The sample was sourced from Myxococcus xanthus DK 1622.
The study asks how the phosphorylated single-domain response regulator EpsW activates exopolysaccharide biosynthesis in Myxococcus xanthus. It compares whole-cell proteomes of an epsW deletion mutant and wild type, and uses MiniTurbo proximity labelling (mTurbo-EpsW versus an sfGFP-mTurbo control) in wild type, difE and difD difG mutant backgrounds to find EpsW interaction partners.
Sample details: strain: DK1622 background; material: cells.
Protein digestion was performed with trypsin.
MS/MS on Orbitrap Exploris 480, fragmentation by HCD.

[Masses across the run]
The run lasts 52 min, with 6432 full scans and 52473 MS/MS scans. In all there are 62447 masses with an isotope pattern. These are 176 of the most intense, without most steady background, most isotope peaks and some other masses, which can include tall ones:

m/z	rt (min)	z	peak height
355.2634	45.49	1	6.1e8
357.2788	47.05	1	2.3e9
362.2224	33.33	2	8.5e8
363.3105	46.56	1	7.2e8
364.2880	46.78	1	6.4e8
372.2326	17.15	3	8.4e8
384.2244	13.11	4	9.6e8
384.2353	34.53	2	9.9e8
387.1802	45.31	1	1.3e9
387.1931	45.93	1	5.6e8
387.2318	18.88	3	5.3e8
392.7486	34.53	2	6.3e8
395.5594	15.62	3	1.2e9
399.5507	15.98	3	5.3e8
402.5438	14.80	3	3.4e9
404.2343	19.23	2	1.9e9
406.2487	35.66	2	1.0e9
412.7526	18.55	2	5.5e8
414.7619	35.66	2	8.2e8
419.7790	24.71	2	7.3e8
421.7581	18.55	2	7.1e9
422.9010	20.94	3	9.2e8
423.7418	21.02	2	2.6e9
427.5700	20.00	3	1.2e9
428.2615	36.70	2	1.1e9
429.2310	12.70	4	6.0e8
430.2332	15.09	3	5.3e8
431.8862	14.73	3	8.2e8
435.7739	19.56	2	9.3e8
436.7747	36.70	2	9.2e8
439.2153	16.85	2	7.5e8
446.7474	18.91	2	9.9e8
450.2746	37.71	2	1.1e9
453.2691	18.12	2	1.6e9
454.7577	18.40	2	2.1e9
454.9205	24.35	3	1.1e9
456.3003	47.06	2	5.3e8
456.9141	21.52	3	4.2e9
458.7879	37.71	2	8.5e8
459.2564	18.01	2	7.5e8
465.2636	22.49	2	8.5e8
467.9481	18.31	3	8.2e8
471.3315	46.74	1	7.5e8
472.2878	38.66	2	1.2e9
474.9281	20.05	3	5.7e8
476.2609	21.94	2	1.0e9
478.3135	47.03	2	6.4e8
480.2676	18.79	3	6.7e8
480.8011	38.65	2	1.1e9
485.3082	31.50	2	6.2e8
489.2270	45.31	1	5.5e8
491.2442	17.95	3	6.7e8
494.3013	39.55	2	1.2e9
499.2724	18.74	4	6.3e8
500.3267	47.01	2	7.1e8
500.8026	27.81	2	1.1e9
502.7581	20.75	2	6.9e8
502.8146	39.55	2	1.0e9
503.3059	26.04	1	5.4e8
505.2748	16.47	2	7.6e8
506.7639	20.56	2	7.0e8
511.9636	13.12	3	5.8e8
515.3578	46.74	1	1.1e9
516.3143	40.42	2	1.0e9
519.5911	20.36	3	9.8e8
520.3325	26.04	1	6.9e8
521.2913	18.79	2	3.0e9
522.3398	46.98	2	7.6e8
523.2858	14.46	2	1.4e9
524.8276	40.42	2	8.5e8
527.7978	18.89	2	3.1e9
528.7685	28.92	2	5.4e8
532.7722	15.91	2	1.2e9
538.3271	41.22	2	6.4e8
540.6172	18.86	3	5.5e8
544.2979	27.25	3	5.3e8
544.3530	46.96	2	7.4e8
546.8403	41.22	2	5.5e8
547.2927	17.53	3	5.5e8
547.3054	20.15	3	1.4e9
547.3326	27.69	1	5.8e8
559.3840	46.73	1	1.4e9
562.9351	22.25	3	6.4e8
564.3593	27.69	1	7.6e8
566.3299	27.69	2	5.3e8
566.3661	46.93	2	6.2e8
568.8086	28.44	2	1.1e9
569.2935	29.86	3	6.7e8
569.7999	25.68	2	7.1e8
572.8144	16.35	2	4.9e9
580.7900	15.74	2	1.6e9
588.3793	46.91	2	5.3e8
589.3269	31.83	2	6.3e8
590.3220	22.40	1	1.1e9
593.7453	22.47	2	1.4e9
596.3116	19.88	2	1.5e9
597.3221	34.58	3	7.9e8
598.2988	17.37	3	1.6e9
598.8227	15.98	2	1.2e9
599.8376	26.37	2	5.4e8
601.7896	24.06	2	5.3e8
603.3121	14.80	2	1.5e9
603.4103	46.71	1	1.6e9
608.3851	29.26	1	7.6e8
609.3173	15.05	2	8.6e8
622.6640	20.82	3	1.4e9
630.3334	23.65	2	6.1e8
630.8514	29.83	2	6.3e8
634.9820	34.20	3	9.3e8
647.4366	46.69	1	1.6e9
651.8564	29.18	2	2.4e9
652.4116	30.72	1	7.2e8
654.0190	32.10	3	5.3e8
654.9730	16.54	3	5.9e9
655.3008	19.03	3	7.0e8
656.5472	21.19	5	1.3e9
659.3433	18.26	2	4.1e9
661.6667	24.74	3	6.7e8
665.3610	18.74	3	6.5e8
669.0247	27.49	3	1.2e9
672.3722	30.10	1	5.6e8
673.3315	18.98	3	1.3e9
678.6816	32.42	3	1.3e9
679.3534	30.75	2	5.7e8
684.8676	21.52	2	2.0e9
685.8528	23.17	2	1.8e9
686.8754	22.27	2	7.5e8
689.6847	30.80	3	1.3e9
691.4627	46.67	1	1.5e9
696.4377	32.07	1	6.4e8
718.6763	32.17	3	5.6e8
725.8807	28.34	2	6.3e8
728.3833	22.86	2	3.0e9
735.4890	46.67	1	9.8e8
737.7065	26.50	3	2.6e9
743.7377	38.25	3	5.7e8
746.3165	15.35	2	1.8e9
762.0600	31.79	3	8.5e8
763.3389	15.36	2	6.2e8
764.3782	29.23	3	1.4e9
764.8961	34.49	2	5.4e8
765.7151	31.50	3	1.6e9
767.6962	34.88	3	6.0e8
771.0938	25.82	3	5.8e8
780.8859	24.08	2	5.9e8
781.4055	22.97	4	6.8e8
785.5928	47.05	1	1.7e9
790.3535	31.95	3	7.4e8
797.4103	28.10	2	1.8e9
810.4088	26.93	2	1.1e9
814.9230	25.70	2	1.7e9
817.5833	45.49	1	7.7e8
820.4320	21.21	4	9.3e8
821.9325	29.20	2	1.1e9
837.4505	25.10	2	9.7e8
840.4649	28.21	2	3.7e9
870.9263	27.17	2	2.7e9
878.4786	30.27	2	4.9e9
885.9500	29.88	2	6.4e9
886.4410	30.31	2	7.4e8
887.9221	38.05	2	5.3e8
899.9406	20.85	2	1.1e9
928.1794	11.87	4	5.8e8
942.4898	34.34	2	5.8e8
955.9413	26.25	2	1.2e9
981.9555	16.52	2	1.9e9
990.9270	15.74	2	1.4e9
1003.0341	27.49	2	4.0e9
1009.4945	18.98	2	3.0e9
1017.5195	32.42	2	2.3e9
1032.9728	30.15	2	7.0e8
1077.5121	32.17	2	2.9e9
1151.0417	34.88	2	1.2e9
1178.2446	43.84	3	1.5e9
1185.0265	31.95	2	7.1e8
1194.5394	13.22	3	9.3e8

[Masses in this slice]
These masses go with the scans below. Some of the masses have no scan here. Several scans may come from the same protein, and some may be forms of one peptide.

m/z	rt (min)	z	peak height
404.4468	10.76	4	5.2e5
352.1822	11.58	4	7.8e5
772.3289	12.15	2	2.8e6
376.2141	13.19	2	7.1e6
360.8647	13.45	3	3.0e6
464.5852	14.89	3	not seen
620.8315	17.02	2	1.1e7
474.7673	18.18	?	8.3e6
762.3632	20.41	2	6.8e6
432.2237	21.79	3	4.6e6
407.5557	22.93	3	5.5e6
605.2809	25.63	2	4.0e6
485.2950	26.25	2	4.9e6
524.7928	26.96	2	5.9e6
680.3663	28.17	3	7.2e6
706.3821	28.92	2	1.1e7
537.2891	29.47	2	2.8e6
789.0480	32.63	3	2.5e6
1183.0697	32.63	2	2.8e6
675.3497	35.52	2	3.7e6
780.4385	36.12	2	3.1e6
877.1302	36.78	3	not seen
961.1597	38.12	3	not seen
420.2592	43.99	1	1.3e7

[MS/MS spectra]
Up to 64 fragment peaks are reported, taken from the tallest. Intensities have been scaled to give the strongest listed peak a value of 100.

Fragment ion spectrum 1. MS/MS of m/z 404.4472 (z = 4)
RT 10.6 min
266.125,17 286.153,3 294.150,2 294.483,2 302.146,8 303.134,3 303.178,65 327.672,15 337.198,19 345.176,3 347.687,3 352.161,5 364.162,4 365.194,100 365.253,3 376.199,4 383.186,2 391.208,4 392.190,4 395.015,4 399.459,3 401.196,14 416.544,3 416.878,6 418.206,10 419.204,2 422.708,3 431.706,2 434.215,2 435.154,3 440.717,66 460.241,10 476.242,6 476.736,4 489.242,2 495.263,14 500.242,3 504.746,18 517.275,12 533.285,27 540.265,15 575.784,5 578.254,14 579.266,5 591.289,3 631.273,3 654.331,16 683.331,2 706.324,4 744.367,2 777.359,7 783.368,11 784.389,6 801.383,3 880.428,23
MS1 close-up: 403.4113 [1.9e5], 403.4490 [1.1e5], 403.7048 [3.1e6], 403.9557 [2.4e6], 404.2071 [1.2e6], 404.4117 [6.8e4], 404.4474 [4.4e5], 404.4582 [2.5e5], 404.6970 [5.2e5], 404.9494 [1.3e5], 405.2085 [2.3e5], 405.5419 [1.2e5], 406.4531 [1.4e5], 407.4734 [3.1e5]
Sequence: C(cam)HHPVIGPEQPESK
Assignment confidence: strong
What each peak is: 345.176 is y3-H2O; 392.190 is b7-H2O(2+); 401.196 is b7(2+); 418.206 is b11(3+); 435.154 is b3; 440.717 is b8-H2O(2+); 460.241 is y4; 533.285 is y10-H2O(2+); 631.273 is b5; 744.367 is b6; 783.368 is b7-H2O; 801.383 is b7; 880.428 is b8-H2O

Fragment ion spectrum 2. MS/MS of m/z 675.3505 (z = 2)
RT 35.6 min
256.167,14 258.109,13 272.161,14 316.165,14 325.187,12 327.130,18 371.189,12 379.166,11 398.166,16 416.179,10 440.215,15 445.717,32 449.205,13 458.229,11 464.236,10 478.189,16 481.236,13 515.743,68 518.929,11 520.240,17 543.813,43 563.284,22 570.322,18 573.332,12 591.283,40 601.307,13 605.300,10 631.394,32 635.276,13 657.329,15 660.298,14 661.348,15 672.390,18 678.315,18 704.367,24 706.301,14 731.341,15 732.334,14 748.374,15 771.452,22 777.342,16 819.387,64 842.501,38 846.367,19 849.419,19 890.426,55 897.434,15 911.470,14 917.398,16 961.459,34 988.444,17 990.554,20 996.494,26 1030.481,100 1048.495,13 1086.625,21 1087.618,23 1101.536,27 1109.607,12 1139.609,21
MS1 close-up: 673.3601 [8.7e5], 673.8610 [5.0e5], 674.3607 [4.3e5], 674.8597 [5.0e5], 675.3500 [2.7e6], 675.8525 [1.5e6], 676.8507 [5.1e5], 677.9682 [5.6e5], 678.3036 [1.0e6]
Sequence: LAADGYIDAASALV
Assignment confidence: very strong
What each peak is: 256.167 is b3; 258.109 is AAD internal; 272.161 is SAL internal; 371.189 is b4; 449.205 is DGYI internal; 563.284 is a6; 591.283 is b6; 704.367 is b7; 819.387 is b8; 890.426 is b9; 961.459 is b10; 1030.481 is b11-H2O; 1048.495 is b11; 1101.536 is b12-H2O

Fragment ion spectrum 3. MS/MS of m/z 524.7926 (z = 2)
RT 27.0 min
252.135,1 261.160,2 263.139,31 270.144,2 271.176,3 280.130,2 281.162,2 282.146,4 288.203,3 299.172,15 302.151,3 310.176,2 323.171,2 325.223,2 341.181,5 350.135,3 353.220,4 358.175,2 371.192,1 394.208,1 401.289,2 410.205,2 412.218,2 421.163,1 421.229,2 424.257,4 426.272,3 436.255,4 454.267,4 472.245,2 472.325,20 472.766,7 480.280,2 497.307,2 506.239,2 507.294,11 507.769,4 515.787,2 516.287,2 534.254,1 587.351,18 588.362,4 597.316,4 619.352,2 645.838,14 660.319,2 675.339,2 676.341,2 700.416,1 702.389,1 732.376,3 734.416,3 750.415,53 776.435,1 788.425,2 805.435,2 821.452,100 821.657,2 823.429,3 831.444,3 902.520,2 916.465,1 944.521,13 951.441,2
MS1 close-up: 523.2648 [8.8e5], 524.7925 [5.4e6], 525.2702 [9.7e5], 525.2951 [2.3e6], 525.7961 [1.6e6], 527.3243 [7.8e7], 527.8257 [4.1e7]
Sequence: NLAYDALLR
Assignment confidence: very strong
What each peak is: 271.176 is a3; 281.162 is b3-H2O; 282.146 is b3-NH3; 288.203 is y2; 299.172 is b3; 350.135 is AYD internal; 401.289 is y3; 472.325 is y4; 515.787 is precursor-H2O(2+); 516.287 is precursor-H2O(2+) M+1; 587.351 is y5; 750.415 is y6; 821.452 is y7

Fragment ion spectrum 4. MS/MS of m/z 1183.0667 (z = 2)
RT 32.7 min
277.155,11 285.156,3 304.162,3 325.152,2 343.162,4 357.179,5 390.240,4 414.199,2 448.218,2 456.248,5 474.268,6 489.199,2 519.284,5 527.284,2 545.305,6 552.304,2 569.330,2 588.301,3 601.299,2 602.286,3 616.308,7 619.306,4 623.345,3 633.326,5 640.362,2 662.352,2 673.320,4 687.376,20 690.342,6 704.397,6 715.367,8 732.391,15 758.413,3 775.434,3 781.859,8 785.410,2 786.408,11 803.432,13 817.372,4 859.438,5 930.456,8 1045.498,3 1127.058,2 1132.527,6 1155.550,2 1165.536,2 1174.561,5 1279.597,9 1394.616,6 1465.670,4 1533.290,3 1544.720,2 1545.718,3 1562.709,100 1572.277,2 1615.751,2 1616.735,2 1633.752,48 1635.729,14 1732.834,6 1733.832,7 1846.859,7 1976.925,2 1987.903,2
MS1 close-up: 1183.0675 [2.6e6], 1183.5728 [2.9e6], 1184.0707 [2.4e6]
Sequence: YLLENVAPADFSDAGDAAAGLER
Assignment confidence: very strong
What each peak is: 277.155 is b2; 285.156 is NVA internal; 304.162 is y2; 325.152 is ENV-H2O internal; 343.162 is ENV internal; 357.179 is LEN internal; 390.240 is b3; 414.199 is ENVA internal; 456.248 is LENV internal; 474.268 is y4; 519.284 is b4; 545.305 is y5; 616.308 is b5-NH3; 633.326 is b5; 687.376 is y7; 704.397 is a6; 715.367 is b6-NH3; 732.391 is b6; 775.434 is a7; 781.859 is y16(2+); 785.410 is b7-H2O; 786.408 is b7-NH3; 803.432 is b7; 817.372 is y17(2+); 859.438 is y9; 930.456 is y10; 1045.498 is y11; 1132.527 is y12; 1174.561 is precursor-NH3(2+); 1279.597 is y13; 1394.616 is y14; 1465.670 is y15; 1544.720 is y16-H2O; 1545.718 is b15-H2O; 1562.709 is y16; 1615.751 is y17-H2O; 1616.735 is y17-NH3; 1633.752 is y17; 1732.834 is y18; 1733.832 is y18 M+1; 1846.859 is y19

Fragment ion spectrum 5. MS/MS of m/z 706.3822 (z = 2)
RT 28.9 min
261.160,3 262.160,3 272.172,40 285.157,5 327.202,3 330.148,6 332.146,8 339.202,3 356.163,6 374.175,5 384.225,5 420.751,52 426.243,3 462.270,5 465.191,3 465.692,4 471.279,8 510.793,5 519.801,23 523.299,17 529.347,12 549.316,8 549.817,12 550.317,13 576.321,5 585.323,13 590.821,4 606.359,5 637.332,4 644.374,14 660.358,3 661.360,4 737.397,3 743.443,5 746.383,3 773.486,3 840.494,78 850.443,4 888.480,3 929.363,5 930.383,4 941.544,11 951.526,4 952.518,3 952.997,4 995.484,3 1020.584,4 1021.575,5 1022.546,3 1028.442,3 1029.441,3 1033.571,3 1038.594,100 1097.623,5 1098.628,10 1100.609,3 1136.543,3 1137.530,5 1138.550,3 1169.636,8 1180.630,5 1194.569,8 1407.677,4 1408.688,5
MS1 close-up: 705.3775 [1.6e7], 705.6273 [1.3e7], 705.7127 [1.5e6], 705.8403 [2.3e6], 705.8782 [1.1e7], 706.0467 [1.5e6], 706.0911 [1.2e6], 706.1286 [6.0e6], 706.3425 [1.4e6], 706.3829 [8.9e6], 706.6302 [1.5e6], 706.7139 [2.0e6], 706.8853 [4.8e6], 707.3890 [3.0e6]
Sequence: ELMPTPVDAAVIR
Assignment confidence: very strong
What each peak is: 330.148 is MPT internal; 356.163 is b3-H2O; 374.175 is b3; 420.751 is y8(2+); 462.270 is y9-H2O(2+); 471.279 is y9(2+); 510.793 is y10-H2O(2+); 519.801 is y10(2+); 529.347 is y5; 576.321 is y11-H2O(2+); 585.323 is y11(2+); 644.374 is y6; 743.443 is y7; 840.494 is y8; 941.544 is y9; 1020.584 is y10-H2O; 1021.575 is y10-NH3; 1038.594 is y10; 1169.636 is y11
Likely co-fragmented peptide: LDTAHVVNLGSEDGTVIPLGAVHPPPGR (4+), giving 426.243 is y4; 523.299 is y5; 637.332 is b6; 660.358 is y6; 850.443 is b8; 1097.623 is y11

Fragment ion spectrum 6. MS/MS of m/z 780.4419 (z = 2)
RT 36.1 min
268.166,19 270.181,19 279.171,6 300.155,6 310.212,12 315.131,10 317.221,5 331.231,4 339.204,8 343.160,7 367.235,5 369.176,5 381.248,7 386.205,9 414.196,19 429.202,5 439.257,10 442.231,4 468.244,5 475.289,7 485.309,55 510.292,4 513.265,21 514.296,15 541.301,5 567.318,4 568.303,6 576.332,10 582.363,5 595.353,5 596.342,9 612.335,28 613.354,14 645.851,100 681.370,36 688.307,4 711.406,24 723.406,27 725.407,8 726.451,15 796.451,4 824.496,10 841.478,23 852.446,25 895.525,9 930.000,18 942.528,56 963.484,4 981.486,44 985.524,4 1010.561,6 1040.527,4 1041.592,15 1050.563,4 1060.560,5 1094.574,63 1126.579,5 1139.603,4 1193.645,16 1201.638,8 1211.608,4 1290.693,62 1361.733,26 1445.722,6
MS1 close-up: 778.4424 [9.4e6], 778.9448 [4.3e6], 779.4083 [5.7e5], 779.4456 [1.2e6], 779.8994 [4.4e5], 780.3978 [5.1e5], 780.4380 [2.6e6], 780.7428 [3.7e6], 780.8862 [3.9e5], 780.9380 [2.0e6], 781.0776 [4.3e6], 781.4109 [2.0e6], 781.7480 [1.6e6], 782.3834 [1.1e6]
Sequence: VVAPVLEEFTGSLAK
Assignment confidence: strong
What each peak is: 268.166 is VAP internal; 270.181 is b3; 310.212 is PVL internal; 331.231 is y3; 367.235 is b4; 381.248 is APVL internal; 439.257 is PVLE internal; 475.289 is y5; 576.332 is y6; 645.851 is y12(2+); 681.370 is y13(2+); 723.406 is y7; 852.446 is y8; 963.484 is y9-H2O; 981.486 is y9; 1094.574 is y10; 1193.645 is y11; 1290.693 is y12; 1361.733 is y13
Likely co-fragmented peptide: AGADVVVVLADEC(cam)VTDLQPAVAK (3+), giving 315.131 is b4; 317.221 is y3; 414.196 is b5; 485.309 is y5; 513.265 is b6; 612.335 is b7; 711.406 is b8; 726.451 is y7; 841.478 is y8; 895.525 is b10; 942.528 is y9; 1041.592 is y10

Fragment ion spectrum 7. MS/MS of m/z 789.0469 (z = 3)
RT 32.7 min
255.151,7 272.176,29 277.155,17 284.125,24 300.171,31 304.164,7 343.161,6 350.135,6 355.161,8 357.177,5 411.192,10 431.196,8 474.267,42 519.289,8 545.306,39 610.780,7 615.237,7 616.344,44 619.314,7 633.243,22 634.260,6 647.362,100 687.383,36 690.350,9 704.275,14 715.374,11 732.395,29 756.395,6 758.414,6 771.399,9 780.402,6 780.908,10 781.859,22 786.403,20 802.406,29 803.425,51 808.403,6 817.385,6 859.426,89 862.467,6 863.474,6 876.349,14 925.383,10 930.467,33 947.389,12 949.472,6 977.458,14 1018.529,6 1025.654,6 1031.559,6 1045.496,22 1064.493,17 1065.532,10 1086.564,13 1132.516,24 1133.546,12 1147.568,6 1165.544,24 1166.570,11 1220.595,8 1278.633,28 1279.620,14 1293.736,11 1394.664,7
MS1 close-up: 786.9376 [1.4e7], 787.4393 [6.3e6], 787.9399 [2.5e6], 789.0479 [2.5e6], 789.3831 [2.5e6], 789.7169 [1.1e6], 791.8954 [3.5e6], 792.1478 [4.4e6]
Same neutral mass as scan 4, in a different charge state and at about the same time. Recurring here: that scan's y5, y7, y9, y10, y11, y12, y16(2+) and y17(2+).
Sequence: YLLENVAPADFSDAGDAAAGLER
Assignment confidence: very strong
What each peak is: 277.155 is b2; 284.125 is PAD internal; 304.164 is y2; 343.161 is ENV internal; 350.135 is DFS internal; 355.161 is APAD internal; 357.177 is LEN internal; 431.196 is PADF internal; 474.267 is y4; 519.289 is b4; 545.306 is y5; 616.344 is y6; 687.383 is y7; 715.374 is b6-NH3; 732.395 is b6; 781.859 is y16(2+); 786.403 is b7-NH3; 802.406 is y8; 803.425 is b7; 817.385 is y17(2+); 859.426 is y9; 930.467 is y10; 1045.496 is y11; 1086.564 is b10; 1132.516 is y12

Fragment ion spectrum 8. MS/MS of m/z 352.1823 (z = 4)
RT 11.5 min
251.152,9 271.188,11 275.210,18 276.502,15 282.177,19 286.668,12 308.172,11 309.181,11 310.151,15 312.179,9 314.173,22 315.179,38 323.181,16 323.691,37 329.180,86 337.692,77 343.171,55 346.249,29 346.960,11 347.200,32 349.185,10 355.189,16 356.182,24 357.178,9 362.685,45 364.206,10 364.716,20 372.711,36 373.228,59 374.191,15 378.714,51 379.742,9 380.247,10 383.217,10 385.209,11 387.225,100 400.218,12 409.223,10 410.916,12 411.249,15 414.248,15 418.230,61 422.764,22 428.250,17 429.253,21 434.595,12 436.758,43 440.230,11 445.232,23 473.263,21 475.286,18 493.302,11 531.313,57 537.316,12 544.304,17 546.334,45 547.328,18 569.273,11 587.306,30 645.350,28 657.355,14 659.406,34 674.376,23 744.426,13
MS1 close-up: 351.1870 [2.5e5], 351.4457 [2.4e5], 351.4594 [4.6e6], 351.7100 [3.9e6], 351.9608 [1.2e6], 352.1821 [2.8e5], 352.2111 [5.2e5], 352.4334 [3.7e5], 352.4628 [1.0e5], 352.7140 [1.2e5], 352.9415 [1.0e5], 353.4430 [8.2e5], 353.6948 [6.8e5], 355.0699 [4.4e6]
Sequence: RADPELHGFAHR
Assignment confidence: strong
What each peak is: 312.179 is y2; 315.179 is a3; 343.171 is b3; 355.189 is y9(3+); 362.685 is y6(2+); 383.217 is y3; 440.230 is b4; 569.273 is b5; 587.306 is y5
Likely co-fragmented peptide: TAHVHVVLAEAKK (4+), giving 275.210 is y2; 310.151 is b3; 346.249 is y3; 409.223 is b4; 475.286 is y4; 645.350 is b6; 659.406 is y6

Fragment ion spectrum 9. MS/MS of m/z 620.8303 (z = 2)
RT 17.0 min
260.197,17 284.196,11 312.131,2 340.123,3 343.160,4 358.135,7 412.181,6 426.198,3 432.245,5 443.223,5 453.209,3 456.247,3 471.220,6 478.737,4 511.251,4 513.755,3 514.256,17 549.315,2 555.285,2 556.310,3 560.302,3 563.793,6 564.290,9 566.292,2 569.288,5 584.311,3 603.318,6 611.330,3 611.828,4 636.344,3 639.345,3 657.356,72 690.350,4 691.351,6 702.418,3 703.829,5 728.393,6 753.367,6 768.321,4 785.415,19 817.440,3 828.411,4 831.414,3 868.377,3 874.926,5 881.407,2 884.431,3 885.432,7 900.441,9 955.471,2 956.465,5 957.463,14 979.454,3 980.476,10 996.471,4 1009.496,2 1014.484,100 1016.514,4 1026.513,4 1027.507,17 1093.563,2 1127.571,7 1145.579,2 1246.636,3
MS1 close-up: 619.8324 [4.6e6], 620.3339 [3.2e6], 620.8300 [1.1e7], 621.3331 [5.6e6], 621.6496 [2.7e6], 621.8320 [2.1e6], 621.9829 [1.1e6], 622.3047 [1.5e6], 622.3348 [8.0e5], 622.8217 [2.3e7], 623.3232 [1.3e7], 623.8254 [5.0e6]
Sequence: LLGGDGAPGAGEVK
Assignment confidence: very strong
What each peak is: 284.196 is b3; 343.160 is LGGD internal; 412.181 is PGAGE internal; 432.245 is y4; 456.247 is b5; 511.251 is PGAGEV internal; 555.285 is y13-H2O(2+); 560.302 is y6; 564.290 is y13(2+); 566.292 is b7-H2O; 611.828 is precursor-H2O(2+); 639.345 is y7-H2O; 657.356 is y7; 728.393 is y8; 785.415 is y9; 900.441 is y10; 957.463 is y11; 996.471 is y12-H2O; 1014.484 is y12; 1127.571 is y13
Likely co-fragmented peptide: LVAAGHSPMDLK (2+), giving 260.197 is y2; 549.315 is b6; 603.318 is y5; 636.344 is b7; 690.350 is y6; 884.431 is y8; 955.471 is y9

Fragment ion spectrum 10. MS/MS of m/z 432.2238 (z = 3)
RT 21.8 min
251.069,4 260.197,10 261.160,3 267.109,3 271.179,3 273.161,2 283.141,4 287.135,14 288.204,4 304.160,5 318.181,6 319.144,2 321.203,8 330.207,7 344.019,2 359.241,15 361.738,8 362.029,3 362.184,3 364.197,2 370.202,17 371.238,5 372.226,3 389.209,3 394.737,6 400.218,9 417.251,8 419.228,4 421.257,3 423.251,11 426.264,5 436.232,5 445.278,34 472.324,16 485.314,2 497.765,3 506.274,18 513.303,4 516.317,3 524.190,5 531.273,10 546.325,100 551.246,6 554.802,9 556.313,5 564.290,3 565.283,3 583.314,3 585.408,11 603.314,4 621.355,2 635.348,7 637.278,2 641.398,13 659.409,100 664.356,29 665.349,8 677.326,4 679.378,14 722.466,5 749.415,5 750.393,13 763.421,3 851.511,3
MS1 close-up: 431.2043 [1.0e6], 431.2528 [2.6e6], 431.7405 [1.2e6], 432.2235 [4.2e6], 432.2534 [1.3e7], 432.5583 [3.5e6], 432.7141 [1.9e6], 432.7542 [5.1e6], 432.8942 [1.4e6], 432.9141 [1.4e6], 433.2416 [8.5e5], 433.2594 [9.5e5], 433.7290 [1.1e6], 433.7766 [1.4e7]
Sequence: EGPC(cam)EHLLALR
Assignment confidence: very strong
What each peak is: 271.179 is y2-NH3; 288.204 is y2; 359.241 is y3; 361.738 is y6(2+); 370.202 is y9(3+); 389.209 is y10(3+); 417.251 is y7-H2O(2+); 426.264 is y7(2+); 472.324 is y4; 497.765 is y8-NH3(2+); 506.274 is y8(2+); 554.802 is y9(2+); 583.314 is y10(2+); 585.408 is y5; 722.466 is y6; 851.511 is y7
Likely co-fragmented peptide: GFLTGQIK (2+), giving 260.197 is y2; 318.181 is b3; 419.228 is b4; 445.278 is y4; 546.325 is y5; 659.409 is y6

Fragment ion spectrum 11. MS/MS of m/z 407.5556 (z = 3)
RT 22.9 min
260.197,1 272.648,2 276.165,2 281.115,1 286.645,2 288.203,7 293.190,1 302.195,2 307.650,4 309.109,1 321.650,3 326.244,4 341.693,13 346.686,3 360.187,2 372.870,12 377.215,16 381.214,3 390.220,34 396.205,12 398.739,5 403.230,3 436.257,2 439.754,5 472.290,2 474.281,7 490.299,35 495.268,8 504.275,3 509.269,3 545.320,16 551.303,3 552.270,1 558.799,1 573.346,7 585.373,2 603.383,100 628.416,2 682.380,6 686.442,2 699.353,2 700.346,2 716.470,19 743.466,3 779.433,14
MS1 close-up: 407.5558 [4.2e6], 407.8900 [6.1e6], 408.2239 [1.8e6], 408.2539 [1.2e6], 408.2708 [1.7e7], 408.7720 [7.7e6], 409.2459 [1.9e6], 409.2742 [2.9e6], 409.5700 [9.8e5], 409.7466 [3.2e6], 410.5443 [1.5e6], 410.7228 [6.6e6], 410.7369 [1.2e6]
Sequence: NVEVPHAWLR
Assignment confidence: very strong
What each peak is: 288.203 is y2; 341.693 is y5(2+); 390.220 is y6(2+); 439.754 is y7(2+); 474.281 is y3; 495.268 is y8-H2O(2+); 504.275 is y8(2+); 545.320 is y4; 682.380 is y5; 779.433 is y6

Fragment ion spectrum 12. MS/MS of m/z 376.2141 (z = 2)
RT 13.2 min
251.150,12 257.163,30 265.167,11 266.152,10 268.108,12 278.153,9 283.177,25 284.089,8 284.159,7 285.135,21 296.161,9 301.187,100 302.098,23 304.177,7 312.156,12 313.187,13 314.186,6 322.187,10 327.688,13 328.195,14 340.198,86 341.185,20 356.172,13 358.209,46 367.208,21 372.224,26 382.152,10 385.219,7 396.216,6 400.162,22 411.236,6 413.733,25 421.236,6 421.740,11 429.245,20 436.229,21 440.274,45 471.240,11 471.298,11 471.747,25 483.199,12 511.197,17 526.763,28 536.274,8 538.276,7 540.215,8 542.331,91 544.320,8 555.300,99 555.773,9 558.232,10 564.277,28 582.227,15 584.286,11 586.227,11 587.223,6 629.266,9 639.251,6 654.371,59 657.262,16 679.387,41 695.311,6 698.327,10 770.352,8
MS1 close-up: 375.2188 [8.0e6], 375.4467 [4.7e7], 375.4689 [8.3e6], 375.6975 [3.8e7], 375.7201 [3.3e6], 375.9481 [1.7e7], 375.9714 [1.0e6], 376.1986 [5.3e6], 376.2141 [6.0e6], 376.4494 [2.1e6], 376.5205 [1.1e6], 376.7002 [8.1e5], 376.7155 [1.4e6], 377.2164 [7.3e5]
Sequence: no confident match
Several fragments fit a peptide of similar m/z: KTAAGEDFHAINPK (4+), giving 301.187 is b3; 358.209 is y3; 372.224 is b4; 429.245 is b5; 542.331 is y5; 679.387 is y6

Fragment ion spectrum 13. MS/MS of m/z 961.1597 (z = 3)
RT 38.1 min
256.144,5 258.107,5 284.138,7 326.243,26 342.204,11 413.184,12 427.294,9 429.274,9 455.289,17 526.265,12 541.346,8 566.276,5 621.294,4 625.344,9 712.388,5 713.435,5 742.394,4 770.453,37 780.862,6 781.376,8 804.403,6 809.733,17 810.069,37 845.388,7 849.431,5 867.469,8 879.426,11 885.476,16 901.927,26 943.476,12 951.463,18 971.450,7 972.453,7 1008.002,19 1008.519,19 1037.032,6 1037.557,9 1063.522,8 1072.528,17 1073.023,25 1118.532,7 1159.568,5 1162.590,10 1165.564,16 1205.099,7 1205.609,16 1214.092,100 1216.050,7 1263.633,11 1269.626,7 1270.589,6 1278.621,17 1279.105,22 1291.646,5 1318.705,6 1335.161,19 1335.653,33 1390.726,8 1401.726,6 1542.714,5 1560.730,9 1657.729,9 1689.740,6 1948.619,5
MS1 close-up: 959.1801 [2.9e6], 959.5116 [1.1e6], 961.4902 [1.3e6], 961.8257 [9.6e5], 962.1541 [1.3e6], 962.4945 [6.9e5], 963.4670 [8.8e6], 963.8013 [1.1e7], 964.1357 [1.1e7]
Sequence: LVLEPWELVLEC(cam)HGGTYN(deam)GTAPAVVR
Assignment confidence: very strong
What each peak is: 256.144 is PW-CO internal; 284.138 is PW internal; 326.243 is b3; 342.204 is VLE internal; 413.184 is EPW internal; 427.294 is a4; 455.289 is b4; 526.265 is LEPW internal; 541.346 is y5; 713.435 is y7; 770.453 is y8; 780.862 is y15(2+); 845.388 is y16(2+); 867.469 is b7; 885.476 is y9; 901.927 is y17(2+); 951.463 is y18(2+); 1008.002 is y19(2+); 1063.522 is y20-H2O(2+); 1072.528 is y20(2+); 1073.023 is y20(2+) M+1; 1165.564 is y21(2+); 1205.099 is y22-H2O(2+); 1205.609 is y22-H2O(2+) M+1; 1214.092 is y22(2+); 1263.633 is y13; 1269.626 is y23-H2O(2+); 1278.621 is y23(2+); 1335.161 is y24(2+); 1335.653 is y24(2+) M+1; 1542.714 is y15-H2O; 1560.730 is y15; 1689.740 is y16

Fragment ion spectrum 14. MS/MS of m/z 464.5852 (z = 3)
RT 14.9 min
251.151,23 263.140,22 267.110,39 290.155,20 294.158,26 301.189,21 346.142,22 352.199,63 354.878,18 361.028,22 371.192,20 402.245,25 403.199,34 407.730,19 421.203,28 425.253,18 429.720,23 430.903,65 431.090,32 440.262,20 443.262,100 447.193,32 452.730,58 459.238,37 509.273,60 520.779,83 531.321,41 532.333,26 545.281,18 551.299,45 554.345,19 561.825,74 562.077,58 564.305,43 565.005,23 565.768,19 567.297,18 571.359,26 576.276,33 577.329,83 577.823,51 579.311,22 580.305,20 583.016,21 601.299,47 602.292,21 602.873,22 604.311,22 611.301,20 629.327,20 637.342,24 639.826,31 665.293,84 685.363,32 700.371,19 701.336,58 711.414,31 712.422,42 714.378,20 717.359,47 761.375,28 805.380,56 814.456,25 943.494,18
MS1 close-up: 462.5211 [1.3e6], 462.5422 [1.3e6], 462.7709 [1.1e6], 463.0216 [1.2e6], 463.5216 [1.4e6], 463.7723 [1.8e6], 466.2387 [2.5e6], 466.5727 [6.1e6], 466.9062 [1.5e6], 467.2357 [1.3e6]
Sequence: THLPEGWKPAGAK
Assignment confidence: very strong
What each peak is: 352.199 is b3; 407.730 is y8(2+); 430.903 is y12(3+); 443.262 is y5; 520.779 is y10(2+); 571.359 is y6; 577.329 is y11(2+); 637.342 is y12-NH3(2+); 814.456 is y8; 943.494 is y9

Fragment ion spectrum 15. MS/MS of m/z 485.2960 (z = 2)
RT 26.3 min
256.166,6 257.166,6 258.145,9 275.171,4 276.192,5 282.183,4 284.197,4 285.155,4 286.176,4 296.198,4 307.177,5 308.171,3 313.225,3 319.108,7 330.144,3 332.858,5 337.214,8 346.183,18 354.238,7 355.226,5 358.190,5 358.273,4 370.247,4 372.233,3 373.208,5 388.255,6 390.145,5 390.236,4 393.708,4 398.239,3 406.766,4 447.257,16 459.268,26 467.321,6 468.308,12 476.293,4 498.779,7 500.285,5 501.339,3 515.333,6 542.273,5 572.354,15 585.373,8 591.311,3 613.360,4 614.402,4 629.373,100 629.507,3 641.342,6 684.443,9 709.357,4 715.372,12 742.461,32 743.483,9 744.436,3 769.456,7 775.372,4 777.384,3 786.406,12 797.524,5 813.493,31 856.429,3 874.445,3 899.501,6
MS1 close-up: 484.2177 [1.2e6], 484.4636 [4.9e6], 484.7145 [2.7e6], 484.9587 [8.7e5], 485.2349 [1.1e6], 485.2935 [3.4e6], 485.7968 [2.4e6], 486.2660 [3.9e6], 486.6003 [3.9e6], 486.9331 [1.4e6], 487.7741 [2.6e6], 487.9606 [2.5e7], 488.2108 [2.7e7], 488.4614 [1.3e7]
Sequence: GVALGLLGNR
Assignment confidence: very strong
What each peak is: 284.197 is VAL internal; 285.155 is LGN internal; 346.183 is y3; 370.247 is a5; 398.239 is b5; 459.268 is y4; 476.293 is precursor-H2O(2+); 572.354 is y5; 629.373 is y6; 742.461 is y7; 813.493 is y8

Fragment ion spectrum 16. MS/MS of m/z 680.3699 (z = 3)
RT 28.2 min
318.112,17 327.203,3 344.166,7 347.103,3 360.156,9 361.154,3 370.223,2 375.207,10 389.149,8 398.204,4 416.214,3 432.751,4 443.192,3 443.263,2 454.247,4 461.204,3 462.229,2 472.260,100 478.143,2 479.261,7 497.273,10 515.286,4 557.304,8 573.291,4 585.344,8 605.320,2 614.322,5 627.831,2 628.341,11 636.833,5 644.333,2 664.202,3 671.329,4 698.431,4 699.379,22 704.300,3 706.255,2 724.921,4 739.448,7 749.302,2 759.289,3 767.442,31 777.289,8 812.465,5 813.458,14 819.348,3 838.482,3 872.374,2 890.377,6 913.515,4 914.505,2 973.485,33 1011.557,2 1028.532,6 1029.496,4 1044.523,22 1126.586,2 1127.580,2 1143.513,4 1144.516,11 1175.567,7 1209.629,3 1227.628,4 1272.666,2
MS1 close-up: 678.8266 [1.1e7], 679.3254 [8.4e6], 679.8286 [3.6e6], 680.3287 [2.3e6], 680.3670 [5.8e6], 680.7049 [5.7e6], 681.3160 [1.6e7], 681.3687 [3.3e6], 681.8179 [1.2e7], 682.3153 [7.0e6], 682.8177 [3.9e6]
Sequence: LRTEGPLPFDTLAANAGAPK
Assignment confidence: strong
What each peak is: 360.156 is PFD internal; 432.751 is b8(2+); 443.263 is y5; 461.204 is PFDT internal; 497.273 is b9-H2O(2+); 557.304 is b5; 605.320 is b11-H2O(2+); 614.322 is b11(2+); 627.831 is y13-H2O(2+); 628.341 is y7; 636.833 is y13(2+); 699.379 is y8; 739.448 is a7; 767.442 is b7; 812.465 is y9; 913.515 is y10; 1011.557 is b9; 1028.532 is y11; 1126.586 is b10; 1127.580 is b10 M+1; 1209.629 is b11-H2O; 1227.628 is b11; 1272.666 is y13

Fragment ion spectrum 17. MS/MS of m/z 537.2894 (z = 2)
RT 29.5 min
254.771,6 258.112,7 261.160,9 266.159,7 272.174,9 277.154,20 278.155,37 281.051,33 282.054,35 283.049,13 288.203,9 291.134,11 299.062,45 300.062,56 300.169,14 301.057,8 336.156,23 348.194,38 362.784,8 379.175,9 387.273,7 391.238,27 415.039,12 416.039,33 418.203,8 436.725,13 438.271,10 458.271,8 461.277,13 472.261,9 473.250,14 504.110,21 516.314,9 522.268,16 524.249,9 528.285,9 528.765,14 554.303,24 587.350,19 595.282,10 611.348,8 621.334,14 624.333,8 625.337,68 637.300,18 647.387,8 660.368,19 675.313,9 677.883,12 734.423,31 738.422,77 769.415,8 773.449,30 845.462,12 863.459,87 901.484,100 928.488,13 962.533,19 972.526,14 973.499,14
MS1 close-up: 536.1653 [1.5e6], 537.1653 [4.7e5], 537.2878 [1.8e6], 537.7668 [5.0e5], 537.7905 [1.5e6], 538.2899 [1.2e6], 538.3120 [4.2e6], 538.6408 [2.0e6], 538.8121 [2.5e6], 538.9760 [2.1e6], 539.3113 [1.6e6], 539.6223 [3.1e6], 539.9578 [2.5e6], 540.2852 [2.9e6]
Sequence: TAYLAYLMK
Assignment confidence: very strong
What each peak is: 278.155 is y2; 336.156 is b3; 348.194 is AYL internal; 391.238 is y3; 461.277 is LAYL internal; 528.285 is precursor-H2O(2+); 554.303 is y4; 625.337 is y5; 738.422 is y6; 901.484 is y7; 972.526 is y8

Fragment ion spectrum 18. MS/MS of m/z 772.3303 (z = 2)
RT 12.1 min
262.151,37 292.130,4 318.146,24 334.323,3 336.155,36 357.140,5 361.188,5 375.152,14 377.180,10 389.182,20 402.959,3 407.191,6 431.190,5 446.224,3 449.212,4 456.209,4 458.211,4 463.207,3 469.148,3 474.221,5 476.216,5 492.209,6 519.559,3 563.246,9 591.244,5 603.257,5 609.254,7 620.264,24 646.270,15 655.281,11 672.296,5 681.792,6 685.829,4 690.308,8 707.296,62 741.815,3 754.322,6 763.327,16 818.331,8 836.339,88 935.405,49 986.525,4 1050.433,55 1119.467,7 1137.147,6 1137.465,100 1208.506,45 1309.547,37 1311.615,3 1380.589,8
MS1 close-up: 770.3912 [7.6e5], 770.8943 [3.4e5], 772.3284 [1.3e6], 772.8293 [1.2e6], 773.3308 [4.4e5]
Sequence: YATASDVESGADDSR
Assignment confidence: very strong
What each peak is: 262.151 is y2; 318.146 is b3-H2O; 336.155 is b3; 375.152 is TASD internal; 377.180 is y3; 389.182 is b4-H2O; 407.191 is b4; 476.216 is b5-H2O; 492.209 is y4; 563.246 is y5; 591.244 is b6-H2O; 609.254 is b6; 620.264 is y6; 646.270 is y13-H2O(2+); 655.281 is y13(2+); 681.792 is y14-H2O(2+); 690.308 is b7-H2O; 707.296 is y7; 763.327 is precursor-H2O(2+); 818.331 is y8-H2O; 836.339 is y8; 935.405 is y9; 1050.433 is y10; 1119.467 is y11-H2O; 1137.465 is y11; 1208.506 is y12; 1309.547 is y13; 1380.589 is y14

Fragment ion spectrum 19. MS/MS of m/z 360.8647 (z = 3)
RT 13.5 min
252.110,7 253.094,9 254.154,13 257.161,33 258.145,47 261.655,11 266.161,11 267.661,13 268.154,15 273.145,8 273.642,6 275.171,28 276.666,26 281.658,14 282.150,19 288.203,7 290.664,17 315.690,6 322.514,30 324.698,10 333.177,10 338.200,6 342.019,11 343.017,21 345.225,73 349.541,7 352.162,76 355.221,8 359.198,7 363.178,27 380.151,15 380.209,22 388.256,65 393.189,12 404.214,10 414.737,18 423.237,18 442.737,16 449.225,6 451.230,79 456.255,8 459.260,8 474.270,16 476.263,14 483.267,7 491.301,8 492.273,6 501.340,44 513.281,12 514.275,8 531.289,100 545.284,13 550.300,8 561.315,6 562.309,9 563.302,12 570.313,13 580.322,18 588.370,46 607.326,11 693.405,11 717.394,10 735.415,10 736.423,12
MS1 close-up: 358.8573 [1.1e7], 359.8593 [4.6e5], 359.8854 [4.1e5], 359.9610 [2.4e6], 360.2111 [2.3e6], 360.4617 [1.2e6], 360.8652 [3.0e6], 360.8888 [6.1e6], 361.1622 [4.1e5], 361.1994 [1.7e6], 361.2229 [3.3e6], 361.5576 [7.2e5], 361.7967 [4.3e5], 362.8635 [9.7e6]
Sequence: VHDVVGEGIR
Assignment confidence: very strong
What each peak is: 288.203 is y2; 345.225 is y3; 352.162 is b3; 423.237 is a4; 451.230 is b4; 456.255 is y4-H2O; 474.270 is y4; 513.281 is y5-H2O; 531.289 is y5; 550.300 is b5; 607.326 is b6
Likely co-fragmented peptide: KHNLSLLQK (3+), giving 266.161 is b2; 275.171 is y2; 388.256 is y3; 501.340 is y4; 580.322 is b5; 588.370 is y5; 693.405 is b6

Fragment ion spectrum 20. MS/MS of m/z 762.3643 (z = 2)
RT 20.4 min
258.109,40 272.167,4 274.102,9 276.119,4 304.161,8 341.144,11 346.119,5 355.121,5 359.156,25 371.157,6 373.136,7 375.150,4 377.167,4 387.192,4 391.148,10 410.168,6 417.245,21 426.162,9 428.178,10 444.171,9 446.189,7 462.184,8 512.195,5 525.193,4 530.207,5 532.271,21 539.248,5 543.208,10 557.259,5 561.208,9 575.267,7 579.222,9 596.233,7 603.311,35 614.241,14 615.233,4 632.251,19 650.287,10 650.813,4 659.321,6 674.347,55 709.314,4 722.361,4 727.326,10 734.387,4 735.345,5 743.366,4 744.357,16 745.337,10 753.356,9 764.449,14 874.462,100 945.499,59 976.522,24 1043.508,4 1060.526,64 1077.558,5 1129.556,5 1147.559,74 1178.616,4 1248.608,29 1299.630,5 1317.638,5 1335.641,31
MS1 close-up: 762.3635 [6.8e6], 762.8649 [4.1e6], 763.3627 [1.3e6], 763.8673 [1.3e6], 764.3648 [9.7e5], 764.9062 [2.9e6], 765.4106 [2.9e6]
Sequence: STSTSDALSAADLER
Assignment confidence: very strong
What each peak is: 258.109 is b3-H2O; 274.102 is SDA internal; 276.119 is b3; 304.161 is y2; 359.156 is b4-H2O; 375.150 is TSDA internal; 377.167 is b4; 391.148 is STSD internal; 417.245 is y3; 446.189 is b5-H2O; 532.271 is y4; 579.222 is b6; 603.311 is y5; 632.251 is b7-H2O; 659.321 is y13-H2O(2+); 674.347 is y6; 743.366 is y7-H2O; 744.357 is y7-NH3; 745.337 is b8-H2O; 753.356 is precursor-H2O(2+); 874.462 is y8; 945.499 is y9; 1043.508 is y10-NH3; 1060.526 is y10; 1129.556 is y11-H2O; 1147.559 is y11; 1248.608 is y12; 1317.638 is y13-H2O; 1335.641 is y13

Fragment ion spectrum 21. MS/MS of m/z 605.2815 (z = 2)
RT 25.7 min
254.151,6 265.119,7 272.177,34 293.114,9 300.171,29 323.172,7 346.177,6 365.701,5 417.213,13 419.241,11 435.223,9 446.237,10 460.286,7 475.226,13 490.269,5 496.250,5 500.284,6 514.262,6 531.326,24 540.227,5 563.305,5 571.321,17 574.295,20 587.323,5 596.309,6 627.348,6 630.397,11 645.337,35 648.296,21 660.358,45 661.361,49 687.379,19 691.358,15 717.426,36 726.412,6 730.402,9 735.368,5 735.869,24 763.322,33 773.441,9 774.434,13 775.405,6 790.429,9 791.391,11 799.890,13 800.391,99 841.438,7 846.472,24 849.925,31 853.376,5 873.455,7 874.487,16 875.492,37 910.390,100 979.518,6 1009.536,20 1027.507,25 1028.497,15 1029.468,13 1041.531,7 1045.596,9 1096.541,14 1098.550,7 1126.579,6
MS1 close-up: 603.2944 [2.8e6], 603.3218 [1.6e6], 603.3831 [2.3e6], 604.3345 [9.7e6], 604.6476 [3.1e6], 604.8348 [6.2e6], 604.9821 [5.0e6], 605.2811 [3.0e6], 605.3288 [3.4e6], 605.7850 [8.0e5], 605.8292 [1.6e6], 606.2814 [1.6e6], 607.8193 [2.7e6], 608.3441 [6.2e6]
Sequence: LWFDSDAEAR
Assignment confidence: strong
What each peak is: 272.177 is a2; 300.171 is b2; 419.241 is a3; 446.237 is y4; 540.227 is y9-NH3(2+); 648.296 is y6; 763.322 is y7; 910.390 is y8

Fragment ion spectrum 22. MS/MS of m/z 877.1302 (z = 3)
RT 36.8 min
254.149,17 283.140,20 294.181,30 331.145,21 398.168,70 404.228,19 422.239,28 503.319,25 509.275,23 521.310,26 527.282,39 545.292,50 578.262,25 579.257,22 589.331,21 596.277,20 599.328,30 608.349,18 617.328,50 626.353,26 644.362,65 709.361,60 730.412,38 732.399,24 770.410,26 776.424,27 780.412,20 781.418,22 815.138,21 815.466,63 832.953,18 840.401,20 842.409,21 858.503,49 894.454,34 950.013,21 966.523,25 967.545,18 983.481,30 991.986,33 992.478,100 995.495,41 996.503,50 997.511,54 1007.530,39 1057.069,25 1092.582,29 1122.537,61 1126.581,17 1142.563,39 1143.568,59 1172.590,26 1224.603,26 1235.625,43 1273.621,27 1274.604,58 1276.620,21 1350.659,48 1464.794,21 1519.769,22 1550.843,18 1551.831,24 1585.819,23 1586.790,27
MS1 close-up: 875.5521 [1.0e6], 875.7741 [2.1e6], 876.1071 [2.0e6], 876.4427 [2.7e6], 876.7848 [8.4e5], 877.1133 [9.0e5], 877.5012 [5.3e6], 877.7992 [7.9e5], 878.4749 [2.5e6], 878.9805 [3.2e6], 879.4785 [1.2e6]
Sequence: KQDAVLDPVLTVDPDSVSLEVFSR
Assignment confidence: weak
What each peak is: 732.399 is y6-H2O; 770.410 is b7; 966.523 is b9; 1235.625 is y11; 1350.659 is y12
Likely co-fragmented peptide: VASSSLVPANDPTLMFTNAGMVQFK (3+), giving 294.181 is y2; 422.239 is y3; 521.310 is y4; 545.292 is b6; 644.362 is b7; 780.412 is y7; 894.454 is y8; 995.495 is y9; 1142.563 is y10

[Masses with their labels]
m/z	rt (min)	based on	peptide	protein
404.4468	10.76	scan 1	C(cam)HHPVIGPEQPESK	Uncharacterized protein (Q1DFZ6)
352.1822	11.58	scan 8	RADPELHGFAHR	Uncharacterized protein (Q1DFZ6)
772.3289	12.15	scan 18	YATASDVESGADDSR	SWIM zinc finger domain protein (Q1DFZ9)
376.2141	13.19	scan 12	unknown	-
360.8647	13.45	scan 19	VHDVVGEGIR	SWIM zinc finger domain protein (Q1DFZ9)
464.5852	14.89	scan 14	THLPEGWKPAGAK	Uncharacterized protein (Q1DFZ6)
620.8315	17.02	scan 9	LLGGDGAPGAGEVK	SWIM zinc finger domain protein (Q1DFZ9)
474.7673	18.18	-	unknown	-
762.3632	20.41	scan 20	STSTSDALSAADLER	Uncharacterized protein (Q1DFZ6)
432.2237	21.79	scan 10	EGPC(cam)EHLLALR	SWIM zinc finger domain protein (Q1DFZ9)
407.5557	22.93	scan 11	NVEVPHAWLR	SWIM zinc finger domain protein (Q1DFZ9)
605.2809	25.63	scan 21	LWFDSDAEAR	SWIM zinc finger domain protein (Q1DFZ9)
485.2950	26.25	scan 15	GVALGLLGNR	Uncharacterized protein (Q1DFZ6)
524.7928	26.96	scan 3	NLAYDALLR	Uncharacterized protein (Q1DFZ6)
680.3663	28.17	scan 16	LRTEGPLPFDTLAANAGAPK	SWIM zinc finger domain protein (Q1DFZ9)
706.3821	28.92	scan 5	ELMPTPVDAAVIR	SWIM zinc finger domain protein (Q1DFZ9)
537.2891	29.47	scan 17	TAYLAYLMK	SWIM zinc finger domain protein (Q1DFZ9)
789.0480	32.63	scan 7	YLLENVAPADFSDAGDAAAGLER	Uncharacterized protein (Q1DFZ6)
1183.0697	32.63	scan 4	YLLENVAPADFSDAGDAAAGLER	Uncharacterized protein (Q1DFZ6)
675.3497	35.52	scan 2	LAADGYIDAASALV	SWIM zinc finger domain protein (Q1DFZ9)
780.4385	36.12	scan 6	VVAPVLEEFTGSLAK	Uncharacterized protein (Q1DFZ6)
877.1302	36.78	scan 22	KQDAVLDPVLTVDPDSVSLEVFSR (uncertain)	SWIM zinc finger domain protein (Q1DFZ9), if the peptide is right
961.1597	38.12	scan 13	LVLEPWELVLEC(cam)HGGTYN(deam)GTAPAVVR	SWIM zinc finger domain protein (Q1DFZ9)
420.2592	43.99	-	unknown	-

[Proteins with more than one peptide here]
- Scans 1, 3, 4, 6, 7, 8, 14, 15 and 20: 8 peptides of Uncharacterized protein (MXAN_0144, Q1DFZ6). These scans cover residues 2-16, 538-547, 566-600, 624-637, 700-708, 788-800 and 871-885 of its 910 residues.
- Scans 2, 5, 9, 10, 11, 13, 16, 17, 18, 19 and 21: 11 peptides of SWIM zinc finger domain protein (MXAN_0141, Q1DFZ9). These scans cover residues 13-27, 74-82, 198-207, 261-286, 366-385, 414-426, 438-451, 455-464, 507-517, 585-594 and 604-617 of its 617 residues. Scan 22 may belong here too.